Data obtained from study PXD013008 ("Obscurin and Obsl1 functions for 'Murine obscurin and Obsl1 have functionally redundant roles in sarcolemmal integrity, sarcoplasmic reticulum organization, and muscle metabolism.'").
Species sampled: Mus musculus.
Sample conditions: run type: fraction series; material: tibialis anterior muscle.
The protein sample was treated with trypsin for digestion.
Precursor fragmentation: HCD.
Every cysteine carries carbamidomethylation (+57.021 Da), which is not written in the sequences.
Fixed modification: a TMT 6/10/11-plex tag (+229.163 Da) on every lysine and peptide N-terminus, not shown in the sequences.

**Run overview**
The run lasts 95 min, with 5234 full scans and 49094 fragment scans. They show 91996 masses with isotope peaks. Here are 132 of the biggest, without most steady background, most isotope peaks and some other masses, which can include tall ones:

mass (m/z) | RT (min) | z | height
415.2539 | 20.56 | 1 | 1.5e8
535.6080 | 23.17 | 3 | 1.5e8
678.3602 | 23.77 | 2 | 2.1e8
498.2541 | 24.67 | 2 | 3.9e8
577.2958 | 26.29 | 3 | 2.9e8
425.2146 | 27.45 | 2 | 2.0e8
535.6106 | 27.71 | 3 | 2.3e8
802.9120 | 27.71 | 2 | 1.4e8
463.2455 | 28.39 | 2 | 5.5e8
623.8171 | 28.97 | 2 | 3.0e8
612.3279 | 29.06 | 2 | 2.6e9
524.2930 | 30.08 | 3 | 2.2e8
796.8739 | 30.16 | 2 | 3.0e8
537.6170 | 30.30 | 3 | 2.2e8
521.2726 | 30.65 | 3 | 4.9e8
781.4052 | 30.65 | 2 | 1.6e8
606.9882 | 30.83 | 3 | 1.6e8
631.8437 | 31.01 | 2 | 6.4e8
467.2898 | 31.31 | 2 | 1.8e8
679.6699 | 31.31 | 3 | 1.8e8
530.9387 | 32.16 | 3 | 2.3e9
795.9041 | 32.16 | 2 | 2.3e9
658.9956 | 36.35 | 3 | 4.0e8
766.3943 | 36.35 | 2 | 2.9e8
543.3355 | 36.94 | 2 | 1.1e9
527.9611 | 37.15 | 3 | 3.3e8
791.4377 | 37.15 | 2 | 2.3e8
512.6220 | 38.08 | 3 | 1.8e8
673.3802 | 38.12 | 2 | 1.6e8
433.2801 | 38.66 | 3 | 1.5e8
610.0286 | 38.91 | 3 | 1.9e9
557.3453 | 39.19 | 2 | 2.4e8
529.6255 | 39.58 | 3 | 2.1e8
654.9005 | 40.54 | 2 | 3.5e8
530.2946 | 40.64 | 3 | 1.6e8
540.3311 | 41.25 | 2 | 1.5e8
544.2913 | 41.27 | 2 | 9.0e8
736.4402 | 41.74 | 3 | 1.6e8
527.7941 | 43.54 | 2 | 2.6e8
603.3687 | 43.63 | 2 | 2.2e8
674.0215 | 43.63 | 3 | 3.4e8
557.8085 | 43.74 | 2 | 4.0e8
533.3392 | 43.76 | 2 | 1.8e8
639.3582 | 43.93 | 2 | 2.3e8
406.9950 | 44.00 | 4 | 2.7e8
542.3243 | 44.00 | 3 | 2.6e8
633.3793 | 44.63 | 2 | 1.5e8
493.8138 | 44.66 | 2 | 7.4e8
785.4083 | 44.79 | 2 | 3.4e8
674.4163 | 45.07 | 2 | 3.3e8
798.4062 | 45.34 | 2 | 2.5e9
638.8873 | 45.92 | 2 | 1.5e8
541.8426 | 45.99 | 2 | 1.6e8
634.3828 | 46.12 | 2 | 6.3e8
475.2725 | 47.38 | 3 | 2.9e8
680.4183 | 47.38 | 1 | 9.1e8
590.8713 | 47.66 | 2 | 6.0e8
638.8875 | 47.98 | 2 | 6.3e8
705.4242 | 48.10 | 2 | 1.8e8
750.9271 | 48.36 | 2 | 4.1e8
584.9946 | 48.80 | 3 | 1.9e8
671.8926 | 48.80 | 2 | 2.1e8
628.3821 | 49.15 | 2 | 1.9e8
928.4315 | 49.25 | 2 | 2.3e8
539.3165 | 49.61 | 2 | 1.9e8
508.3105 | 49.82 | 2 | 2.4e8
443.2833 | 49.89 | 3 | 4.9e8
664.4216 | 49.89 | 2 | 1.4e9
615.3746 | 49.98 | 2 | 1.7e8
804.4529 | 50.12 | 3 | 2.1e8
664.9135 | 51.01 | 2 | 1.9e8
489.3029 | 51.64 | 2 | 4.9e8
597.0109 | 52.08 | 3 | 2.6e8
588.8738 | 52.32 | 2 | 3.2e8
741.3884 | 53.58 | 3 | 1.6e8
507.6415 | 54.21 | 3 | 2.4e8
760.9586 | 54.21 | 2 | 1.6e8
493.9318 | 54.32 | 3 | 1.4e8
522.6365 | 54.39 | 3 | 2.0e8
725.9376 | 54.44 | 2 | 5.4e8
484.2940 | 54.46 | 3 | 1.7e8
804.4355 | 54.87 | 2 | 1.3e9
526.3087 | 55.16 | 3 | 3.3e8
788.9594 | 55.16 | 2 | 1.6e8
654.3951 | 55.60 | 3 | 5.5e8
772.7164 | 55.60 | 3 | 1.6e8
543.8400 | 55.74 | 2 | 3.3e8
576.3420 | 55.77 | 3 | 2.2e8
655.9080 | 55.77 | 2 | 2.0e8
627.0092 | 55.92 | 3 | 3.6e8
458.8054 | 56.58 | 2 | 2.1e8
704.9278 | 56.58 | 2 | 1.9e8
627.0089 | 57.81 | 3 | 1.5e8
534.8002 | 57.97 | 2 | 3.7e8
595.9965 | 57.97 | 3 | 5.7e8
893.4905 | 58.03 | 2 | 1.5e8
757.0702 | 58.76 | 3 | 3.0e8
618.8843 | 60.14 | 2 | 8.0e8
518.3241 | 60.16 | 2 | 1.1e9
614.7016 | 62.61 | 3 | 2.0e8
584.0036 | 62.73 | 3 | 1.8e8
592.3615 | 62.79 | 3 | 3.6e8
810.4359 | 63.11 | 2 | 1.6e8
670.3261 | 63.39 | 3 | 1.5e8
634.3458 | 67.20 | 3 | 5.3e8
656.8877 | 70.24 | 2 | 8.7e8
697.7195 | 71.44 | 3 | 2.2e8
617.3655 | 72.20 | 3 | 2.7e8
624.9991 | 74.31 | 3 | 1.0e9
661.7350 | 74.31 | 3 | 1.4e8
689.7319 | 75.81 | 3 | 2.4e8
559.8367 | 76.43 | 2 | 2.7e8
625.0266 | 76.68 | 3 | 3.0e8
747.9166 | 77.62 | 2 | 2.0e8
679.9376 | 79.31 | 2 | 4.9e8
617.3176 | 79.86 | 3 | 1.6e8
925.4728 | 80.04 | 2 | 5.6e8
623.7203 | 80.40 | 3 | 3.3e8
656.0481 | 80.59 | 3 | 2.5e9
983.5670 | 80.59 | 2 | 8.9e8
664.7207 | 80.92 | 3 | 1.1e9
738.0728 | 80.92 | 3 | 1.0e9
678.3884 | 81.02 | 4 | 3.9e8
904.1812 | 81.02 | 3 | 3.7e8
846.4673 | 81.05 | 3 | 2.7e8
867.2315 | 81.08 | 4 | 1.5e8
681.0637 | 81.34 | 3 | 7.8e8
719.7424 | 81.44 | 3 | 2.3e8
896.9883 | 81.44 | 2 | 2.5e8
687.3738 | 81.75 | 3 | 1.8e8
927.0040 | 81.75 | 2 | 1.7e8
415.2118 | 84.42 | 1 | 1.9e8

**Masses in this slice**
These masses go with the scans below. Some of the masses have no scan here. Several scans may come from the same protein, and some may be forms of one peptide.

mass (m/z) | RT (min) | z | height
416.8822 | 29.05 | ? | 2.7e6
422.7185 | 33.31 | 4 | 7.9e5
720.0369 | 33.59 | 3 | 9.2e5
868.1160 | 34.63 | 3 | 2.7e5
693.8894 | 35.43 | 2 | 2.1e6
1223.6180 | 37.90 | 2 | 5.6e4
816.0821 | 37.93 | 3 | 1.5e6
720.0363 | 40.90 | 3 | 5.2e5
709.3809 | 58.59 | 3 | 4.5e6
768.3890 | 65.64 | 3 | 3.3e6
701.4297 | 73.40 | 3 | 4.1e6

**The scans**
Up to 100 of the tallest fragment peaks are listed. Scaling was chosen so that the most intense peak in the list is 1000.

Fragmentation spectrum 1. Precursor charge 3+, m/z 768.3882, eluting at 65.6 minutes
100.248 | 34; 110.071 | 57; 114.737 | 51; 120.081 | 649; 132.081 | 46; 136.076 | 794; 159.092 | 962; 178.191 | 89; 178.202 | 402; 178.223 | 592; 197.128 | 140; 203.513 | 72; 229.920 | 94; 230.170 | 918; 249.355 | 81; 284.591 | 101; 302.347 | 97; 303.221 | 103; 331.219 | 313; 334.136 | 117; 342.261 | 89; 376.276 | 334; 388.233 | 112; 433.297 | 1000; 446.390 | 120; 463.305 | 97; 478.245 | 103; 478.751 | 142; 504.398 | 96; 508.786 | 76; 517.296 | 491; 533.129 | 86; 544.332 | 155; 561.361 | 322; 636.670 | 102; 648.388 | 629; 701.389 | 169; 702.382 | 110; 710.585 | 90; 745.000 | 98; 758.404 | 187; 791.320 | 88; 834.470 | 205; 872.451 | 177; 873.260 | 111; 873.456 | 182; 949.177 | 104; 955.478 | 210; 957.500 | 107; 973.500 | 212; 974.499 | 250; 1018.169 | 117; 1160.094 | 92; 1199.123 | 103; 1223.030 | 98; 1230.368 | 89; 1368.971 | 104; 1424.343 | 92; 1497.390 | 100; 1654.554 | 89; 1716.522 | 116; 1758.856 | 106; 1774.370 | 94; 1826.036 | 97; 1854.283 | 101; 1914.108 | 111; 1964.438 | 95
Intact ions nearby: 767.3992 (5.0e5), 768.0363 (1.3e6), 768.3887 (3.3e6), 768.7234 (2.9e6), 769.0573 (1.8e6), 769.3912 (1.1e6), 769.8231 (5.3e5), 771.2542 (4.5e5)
Matched peaks: 376.28: y1 +K, 433.30: y2 +G, 561.36: y3 +Q, 648.39: y4 +S, 834.47: y5 +W, 331.22: b1 +T, 517.30: b2 +W, 701.39: b4 +PS, 758.40: b5 +G, 872.45: b6 +N, 973.50: b7 +T, 544.33: y3-NH3, 955.48: b7-H2O, 303.22: a1, 120.08: Imm-F, 136.08: Imm-Y, 159.09: Imm-W, 230.17: tag ion, 873.46: b6 M+1, 974.50: b7 M+1
Proposed peptide: TWPSGNTFEGYWSQGK
Reliability: 99%
Source protein: Junctophilin-2 (Jph2, Q9ET78)

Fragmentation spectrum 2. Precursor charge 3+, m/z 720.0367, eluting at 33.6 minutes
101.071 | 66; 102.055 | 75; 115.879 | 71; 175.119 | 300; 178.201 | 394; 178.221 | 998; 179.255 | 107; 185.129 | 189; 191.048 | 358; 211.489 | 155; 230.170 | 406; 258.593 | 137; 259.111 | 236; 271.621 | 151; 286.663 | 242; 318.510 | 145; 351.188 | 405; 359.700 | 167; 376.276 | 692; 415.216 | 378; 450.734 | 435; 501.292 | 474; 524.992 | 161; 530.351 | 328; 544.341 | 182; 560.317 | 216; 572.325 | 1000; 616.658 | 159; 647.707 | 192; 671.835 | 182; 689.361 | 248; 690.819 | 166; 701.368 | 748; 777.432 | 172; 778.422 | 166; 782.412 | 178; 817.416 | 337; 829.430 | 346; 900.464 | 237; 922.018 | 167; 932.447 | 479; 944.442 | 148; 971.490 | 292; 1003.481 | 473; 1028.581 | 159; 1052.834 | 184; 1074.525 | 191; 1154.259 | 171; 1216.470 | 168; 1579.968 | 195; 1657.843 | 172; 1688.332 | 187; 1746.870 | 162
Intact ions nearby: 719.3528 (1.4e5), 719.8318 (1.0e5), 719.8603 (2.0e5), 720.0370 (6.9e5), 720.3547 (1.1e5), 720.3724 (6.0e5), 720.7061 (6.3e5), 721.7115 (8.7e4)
Matched peaks: 175.12: y1 +R, 560.32: y5, 689.36: y6 +E, 817.42: y7 +Q, 932.45: y8 +N[Deamidated], 1003.48: y9 +A, 1074.53: y10 +A, 1657.84: y16, 501.29: b3 +AEA, 572.33: b4 +A, 701.37: b5 +E, 829.43: b6 +Q, 900.46: b7 +A, 971.49: b8 +A, 101.07: Imm-Q, 102.06: Imm-E, 230.17: tag ion
Proposed peptide: AEAAEQAALAAN[Deamidated]QESNIAR
Reliability: 98%
Source protein: Junctophilin-2 (Jph2, Q9ET78)

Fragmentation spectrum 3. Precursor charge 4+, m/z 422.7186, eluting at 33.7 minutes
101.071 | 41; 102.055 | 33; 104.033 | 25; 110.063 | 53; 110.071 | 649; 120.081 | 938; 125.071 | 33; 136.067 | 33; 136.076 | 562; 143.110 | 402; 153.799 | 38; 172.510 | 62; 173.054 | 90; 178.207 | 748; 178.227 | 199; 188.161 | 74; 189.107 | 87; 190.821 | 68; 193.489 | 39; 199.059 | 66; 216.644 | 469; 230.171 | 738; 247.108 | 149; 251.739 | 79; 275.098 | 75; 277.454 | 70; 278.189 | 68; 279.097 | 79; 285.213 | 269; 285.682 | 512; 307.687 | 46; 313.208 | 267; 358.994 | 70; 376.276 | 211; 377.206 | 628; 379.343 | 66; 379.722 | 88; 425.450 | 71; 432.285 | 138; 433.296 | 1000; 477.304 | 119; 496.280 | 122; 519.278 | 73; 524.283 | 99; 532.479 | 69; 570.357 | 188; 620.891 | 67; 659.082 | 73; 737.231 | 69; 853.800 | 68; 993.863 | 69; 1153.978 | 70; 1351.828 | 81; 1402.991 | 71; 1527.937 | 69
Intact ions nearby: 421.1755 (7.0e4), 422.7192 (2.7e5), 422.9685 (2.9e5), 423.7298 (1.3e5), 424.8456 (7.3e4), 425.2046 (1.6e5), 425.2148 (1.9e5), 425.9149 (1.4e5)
Matched peaks: 376.28: y1 +K, 433.30: y2 +G, 570.36: y3 +H, 285.68: y3++, 379.72: y5++ +ST, 377.21: b1 +M[Oxidation], 496.28: a2, 279.10: YD internal, 101.07: Imm-Q, 110.07: Imm-H, 120.08: Imm-F, 136.08: Imm-Y, 230.17: tag ion
Proposed peptide: M[Oxidation]FQYDSTHGK
Reliability: 99%
Source protein: Glyceraldehyde-3-phosphate dehydrogenase (Gapdh, P16858)

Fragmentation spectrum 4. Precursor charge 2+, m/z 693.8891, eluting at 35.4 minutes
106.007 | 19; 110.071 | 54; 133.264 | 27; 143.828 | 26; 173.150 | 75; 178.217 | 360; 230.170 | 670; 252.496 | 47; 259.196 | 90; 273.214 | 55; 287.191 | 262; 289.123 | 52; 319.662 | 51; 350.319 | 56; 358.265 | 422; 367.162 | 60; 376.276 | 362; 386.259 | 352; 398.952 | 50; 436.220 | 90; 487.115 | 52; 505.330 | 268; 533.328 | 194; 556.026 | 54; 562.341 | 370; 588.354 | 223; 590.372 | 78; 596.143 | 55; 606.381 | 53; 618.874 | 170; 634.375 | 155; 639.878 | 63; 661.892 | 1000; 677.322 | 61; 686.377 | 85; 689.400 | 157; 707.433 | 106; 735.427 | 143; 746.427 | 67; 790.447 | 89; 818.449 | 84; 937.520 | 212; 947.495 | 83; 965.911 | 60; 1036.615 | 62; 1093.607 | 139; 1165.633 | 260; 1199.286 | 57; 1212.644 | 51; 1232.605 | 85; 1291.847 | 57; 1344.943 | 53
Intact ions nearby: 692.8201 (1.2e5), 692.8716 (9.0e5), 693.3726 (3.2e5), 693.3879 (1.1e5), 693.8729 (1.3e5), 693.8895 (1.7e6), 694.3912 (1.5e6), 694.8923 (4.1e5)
Matched peaks: 376.28: y1 +K, 287.19: b1 +G, 386.26: b2 +V, 533.33: b3 +F, 634.38: b4 +T, 735.43: b5 +T, 588.35: y3-CH4SO, 689.40: y4-CH4SO, 790.45: y5-CH4SO, 937.52: y6-CH4SO, 259.20: a1, 358.27: a2, 505.33: a3, 606.38: a4, 707.43: a5, 661.89: parent-CH4SO++, 230.17: tag ion
Proposed peptide: GVFTTM[Oxidation]EK
Reliability: 99%
Source protein: Glyceraldehyde-3-phosphate dehydrogenase (Gapdh, P16858)

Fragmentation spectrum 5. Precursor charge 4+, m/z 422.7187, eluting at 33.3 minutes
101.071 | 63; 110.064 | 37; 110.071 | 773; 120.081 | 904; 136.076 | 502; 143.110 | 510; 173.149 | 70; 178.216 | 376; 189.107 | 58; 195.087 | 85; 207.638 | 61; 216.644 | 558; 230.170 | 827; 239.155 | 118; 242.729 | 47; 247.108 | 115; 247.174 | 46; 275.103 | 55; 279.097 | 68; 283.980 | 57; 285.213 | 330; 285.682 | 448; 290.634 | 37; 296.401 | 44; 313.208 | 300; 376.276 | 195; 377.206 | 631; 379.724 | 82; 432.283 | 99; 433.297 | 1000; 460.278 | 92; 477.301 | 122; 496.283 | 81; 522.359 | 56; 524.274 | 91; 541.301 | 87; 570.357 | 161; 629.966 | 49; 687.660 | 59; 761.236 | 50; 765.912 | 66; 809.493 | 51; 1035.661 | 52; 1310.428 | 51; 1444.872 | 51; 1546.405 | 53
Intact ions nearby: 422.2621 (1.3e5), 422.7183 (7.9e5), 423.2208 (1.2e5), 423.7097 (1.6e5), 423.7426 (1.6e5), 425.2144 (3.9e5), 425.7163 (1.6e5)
Same precursor as scan 3 and at about the same time. The peaks in common include that scan's b1, y1, y2, y3, y3++ and y5++.
Matched peaks: 376.28: y1 +K, 433.30: y2 +G, 570.36: y3 +H, 285.68: y3++, 379.72: y5++ +ST, 377.21: b1 +M[Oxidation], 524.27: b2 +F, 460.28: b2-CH4SO, 496.28: a2, 195.09: HG internal, 279.10: YD internal, 101.07: Imm-Q, 110.07: Imm-H, 120.08: Imm-F, 136.08: Imm-Y, 230.17: tag ion
Proposed peptide: M[Oxidation]FQYDSTHGK
Reliability: 99%
Source protein: Glyceraldehyde-3-phosphate dehydrogenase (Gapdh, P16858)

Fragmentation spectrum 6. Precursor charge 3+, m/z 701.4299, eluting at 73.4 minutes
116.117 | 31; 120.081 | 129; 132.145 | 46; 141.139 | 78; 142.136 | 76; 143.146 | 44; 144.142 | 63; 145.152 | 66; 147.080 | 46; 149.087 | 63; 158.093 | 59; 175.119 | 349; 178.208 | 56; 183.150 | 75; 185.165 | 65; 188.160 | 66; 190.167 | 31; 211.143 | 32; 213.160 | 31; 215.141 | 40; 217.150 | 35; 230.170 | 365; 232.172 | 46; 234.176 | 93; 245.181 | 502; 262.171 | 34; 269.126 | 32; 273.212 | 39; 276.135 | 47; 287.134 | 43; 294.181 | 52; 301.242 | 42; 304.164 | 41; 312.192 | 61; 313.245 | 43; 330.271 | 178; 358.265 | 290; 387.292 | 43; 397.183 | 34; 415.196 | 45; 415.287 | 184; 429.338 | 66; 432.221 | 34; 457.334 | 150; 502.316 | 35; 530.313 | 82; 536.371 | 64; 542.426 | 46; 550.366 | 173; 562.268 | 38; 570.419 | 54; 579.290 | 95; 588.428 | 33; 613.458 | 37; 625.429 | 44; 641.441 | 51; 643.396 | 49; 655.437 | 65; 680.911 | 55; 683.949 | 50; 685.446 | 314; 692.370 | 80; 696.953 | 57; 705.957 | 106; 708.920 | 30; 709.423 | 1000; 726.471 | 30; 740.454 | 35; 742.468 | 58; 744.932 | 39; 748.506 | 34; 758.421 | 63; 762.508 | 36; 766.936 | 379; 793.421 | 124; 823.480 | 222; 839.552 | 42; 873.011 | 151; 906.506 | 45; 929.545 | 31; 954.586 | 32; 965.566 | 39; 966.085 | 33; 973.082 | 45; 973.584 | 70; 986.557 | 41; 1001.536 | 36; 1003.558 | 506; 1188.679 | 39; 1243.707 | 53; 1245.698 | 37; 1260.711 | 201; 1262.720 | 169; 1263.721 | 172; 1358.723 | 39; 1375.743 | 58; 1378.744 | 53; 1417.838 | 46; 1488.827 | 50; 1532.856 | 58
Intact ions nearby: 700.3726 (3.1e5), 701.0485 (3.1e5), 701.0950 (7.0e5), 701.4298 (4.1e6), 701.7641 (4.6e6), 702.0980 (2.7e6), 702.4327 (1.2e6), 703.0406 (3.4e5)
Matched peaks: no ion series assigned
Proposed peptide: unknown

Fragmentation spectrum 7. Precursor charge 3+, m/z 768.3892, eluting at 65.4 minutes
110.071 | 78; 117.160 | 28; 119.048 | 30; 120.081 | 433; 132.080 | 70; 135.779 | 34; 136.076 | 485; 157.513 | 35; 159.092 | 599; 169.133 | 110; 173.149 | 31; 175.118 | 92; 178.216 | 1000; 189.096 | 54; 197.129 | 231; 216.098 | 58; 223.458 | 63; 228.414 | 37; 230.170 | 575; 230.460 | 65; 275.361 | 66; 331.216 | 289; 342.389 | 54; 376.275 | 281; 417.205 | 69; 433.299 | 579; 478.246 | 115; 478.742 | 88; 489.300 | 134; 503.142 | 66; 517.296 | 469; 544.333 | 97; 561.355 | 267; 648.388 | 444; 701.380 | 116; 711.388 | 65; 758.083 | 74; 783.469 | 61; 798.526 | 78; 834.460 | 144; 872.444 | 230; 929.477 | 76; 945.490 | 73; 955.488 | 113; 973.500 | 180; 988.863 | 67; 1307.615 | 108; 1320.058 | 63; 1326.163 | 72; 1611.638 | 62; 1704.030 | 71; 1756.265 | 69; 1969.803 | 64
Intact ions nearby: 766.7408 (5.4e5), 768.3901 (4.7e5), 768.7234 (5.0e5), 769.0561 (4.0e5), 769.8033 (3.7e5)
The same precursor as scan 1 and at about the same time. Shared peaks include scan 1's b4, b6, b7, y1, y2, y3, y4 and y5.
Matched peaks: 376.28: y1 +K, 433.30: y2 +G, 561.36: y3 +Q, 648.39: y4 +S, 834.46: y5 +W, 331.22: b1 +T, 517.30: b2 +W, 701.38: b4 +PS, 872.44: b6 +GN, 973.50: b7 +T, 544.33: y3-NH3, 955.49: b7-H2O, 489.30: a2, 216.10: NT internal, 120.08: Imm-F, 136.08: Imm-Y, 159.09: Imm-W, 230.17: tag ion
Proposed peptide: TWPSGNTFEGYWSQGK
Reliability: 99%
Source protein: Junctophilin-2 (Jph2, Q9ET78)

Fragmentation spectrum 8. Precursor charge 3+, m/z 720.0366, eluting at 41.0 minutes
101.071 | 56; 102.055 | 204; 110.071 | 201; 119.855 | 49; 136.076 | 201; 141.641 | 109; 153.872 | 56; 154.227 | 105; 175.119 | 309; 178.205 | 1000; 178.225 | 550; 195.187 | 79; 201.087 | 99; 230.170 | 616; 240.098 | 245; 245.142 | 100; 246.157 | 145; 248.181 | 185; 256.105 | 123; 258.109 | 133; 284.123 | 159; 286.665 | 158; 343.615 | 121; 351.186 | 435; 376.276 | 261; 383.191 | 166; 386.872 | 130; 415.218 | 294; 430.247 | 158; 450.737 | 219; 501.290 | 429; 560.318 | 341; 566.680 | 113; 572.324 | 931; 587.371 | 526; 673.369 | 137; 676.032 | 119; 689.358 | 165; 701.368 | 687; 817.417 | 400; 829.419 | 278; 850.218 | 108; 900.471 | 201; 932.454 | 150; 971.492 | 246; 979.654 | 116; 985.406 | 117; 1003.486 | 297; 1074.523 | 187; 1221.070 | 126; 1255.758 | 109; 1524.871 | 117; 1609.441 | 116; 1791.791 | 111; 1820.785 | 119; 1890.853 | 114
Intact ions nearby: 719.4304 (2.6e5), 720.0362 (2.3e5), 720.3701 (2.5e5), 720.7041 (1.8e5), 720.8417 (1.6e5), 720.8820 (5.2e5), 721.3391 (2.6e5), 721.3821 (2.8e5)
Same precursor as scan 2, but 7 min later. Shared peaks include scan 2's b8, y1, y5, y6, y7, y8, y9 and y10.
Matched peaks: 175.12: y1 +R, 246.16: y2 +A, 560.32: y5 +SNI, 689.36: y6 +E, 817.42: y7 +Q, 932.45: y8 +N[Deamidated], 1003.49: y9 +A, 1074.52: y10 +A, 430.25: b2 +AE, 501.29: b3 +A, 572.32: b4 +A, 701.37: b5 +E, 829.42: b6 +Q, 900.47: b7 +A, 971.49: b8 +A, 673.37: a5, 258.11: AAN[Deamidated] internal, 101.07: Imm-Q, 102.06: Imm-E, 230.17: tag ion
Proposed peptide: AEAAEQAALAAN[Deamidated]QESNIAR
Reliability: 99%
Source protein: Junctophilin-2 (Jph2, Q9ET78)

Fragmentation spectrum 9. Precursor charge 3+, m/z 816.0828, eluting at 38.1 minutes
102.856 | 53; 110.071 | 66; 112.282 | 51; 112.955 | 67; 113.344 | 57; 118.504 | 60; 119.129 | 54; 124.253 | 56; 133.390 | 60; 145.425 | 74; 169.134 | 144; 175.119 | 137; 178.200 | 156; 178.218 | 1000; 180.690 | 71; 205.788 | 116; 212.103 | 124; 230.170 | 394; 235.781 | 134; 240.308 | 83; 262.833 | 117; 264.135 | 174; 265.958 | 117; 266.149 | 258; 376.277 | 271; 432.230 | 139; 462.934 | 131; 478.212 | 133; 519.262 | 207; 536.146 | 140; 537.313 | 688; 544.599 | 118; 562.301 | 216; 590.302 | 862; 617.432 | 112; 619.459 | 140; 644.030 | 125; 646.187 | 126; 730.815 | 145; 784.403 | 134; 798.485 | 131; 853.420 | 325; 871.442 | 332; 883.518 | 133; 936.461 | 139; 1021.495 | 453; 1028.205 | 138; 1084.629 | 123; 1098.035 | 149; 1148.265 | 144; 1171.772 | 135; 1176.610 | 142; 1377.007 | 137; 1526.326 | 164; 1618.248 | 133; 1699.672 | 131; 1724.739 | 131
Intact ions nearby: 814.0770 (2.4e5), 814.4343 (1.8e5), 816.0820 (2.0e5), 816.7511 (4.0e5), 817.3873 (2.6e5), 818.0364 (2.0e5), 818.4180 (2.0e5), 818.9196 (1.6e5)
Matched peaks: 175.12: y1 +R, 537.31: y5, 1021.50: y9, 432.23: b2 +SD, 519.26: b3 +S, 590.30: b4 +A, 784.40: b6 +PP, 871.44: b7 +S, 853.42: b7-H2O, 562.30: a4, 266.15: APP internal, 230.17: tag ion
Proposed peptide: SDSAPPSPVSATVPEEEPPAPR
Reliability: 90%
Source protein: Junctophilin-2 (Jph2, Q9ET78)

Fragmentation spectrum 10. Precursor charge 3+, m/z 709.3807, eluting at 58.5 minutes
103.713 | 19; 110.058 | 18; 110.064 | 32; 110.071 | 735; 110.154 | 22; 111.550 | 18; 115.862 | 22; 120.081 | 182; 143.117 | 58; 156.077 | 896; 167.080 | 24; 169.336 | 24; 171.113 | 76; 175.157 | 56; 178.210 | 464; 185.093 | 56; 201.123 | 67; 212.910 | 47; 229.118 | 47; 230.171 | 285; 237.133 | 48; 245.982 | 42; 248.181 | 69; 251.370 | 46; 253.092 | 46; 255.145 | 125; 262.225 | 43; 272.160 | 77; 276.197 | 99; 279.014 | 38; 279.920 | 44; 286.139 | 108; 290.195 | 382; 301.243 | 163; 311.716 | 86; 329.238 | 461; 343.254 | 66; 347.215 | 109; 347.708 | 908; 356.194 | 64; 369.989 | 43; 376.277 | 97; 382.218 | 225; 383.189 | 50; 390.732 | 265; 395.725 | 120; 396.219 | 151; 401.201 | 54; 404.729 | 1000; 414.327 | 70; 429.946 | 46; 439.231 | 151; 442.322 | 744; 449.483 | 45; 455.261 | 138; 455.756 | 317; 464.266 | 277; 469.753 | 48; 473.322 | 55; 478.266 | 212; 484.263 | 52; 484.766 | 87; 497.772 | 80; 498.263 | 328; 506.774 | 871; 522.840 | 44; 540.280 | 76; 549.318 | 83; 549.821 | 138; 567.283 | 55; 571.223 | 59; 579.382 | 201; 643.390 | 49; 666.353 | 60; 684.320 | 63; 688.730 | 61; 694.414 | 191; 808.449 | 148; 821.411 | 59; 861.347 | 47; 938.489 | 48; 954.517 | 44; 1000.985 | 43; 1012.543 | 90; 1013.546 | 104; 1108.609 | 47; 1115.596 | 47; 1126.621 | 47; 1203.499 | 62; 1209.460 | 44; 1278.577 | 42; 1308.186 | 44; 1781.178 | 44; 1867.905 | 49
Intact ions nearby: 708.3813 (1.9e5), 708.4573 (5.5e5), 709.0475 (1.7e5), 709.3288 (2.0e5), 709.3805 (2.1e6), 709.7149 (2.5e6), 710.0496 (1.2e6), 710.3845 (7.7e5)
Matched peaks: no ion series assigned
Proposed peptide: none found

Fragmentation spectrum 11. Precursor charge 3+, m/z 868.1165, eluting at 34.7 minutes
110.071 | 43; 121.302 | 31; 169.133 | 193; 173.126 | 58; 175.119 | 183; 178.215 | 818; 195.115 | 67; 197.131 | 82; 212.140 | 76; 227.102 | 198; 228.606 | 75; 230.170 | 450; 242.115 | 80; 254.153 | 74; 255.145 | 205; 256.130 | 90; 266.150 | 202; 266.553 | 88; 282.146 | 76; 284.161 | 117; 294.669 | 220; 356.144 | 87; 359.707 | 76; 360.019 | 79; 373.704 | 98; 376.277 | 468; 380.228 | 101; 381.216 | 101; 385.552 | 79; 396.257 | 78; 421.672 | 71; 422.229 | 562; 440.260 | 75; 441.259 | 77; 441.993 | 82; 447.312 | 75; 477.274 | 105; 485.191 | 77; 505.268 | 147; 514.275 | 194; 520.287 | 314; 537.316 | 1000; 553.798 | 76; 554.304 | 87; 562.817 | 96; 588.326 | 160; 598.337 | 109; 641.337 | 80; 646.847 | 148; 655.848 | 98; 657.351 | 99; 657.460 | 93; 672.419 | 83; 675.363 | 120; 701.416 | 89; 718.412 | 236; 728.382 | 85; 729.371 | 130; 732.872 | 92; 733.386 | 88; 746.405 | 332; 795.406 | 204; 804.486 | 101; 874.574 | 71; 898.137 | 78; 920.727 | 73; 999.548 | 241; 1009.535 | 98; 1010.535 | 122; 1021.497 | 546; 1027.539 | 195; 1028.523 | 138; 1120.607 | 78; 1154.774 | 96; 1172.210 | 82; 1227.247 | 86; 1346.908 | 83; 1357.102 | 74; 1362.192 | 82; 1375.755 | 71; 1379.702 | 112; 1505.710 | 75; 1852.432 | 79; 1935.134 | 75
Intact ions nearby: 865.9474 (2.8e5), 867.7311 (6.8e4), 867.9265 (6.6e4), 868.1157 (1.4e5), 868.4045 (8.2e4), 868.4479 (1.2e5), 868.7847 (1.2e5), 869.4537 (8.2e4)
Against scan 9, the neutral mass is about 156.10 Da heavier. Recurring here: that scan's y1, y5 and y9. Shifted by that mass: scan 9's b2 to 588.33 (b3 here), b3 to 675.36 (b4 here), b4 to 746.41 (b5 here), b7 to 1027.54 (b8 here).
Matched peaks: 175.12: y1 +R, 440.26: y4 +PAP, 537.32: y5 +P, 795.41: y7 +EE, 1021.50: y9 +PE, 1379.70: y13, 588.33: b3 +RSD, 294.67: b3++, 675.36: b4 +S, 746.41: b5 +A, 373.70: b5++, 422.23: b6++ +P, 1027.54: b8 +PS, 514.28: b8++, 655.85: b11++ +PVS, 255.15: y2-NH3, 520.29: y5-NH3, 657.35: b4-H2O, 728.38: b5-H2O, 729.37: b5-NH3, 1009.54: b8-H2O, 505.27: b8-H2O++, 553.80: b9-H2O++, 646.85: b11-H2O++, 733.39: b13-NH3++, 999.55: a8, 169.13: PV-CO internal, 195.12: PP internal, 197.13: PV internal, 227.10: PE internal, 256.13: SAP internal, 266.15: APP internal, 282.15: PPS internal, 284.16: SPV internal, 356.14: PEE internal, 381.22: PSPV internal, 485.19: PEEE internal, 230.17: tag ion, 554.30: b9-H2O++ M+1, 1010.54: b8-H2O M+1
Proposed peptide: RSDSAPPSPVSATVPEEEPPAPR
Reliability: 99%
Source protein: Junctophilin-2 (Jph2, Q9ET78)

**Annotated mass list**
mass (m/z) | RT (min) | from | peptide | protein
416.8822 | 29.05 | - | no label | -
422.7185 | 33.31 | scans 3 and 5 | M[Oxidation]FQYDSTHGK | Gapdh
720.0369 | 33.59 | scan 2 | AEAAEQAALAAN[Deamidated]QESNIAR | Jph2
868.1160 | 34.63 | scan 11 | RSDSAPPSPVSATVPEEEPPAPR | Jph2
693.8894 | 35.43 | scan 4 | GVFTTM[Oxidation]EK | Gapdh
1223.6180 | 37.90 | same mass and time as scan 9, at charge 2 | SDSAPPSPVSATVPEEEPPAPR | Jph2
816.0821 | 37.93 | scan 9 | SDSAPPSPVSATVPEEEPPAPR | Jph2
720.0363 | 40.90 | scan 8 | AEAAEQAALAAN[Deamidated]QESNIAR | Jph2
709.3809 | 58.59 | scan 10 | no label | -
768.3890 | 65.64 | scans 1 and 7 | TWPSGNTFEGYWSQGK | Jph2
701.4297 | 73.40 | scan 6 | no label | -

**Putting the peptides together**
- Scans 1, 2, 7, 8, 9 and 11: 4 peptides of Junctophilin-2 (Jph2, Q9ET78). These scans cover residues 53-68, 392-410 and 590-612 of its 696 residues.
- Scans 3, 4 and 5: 2 peptides of Glyceraldehyde-3-phosphate dehydrogenase (Gapdh, P16858). These scans cover residues 44-53 and 98-105 of its 333 residues.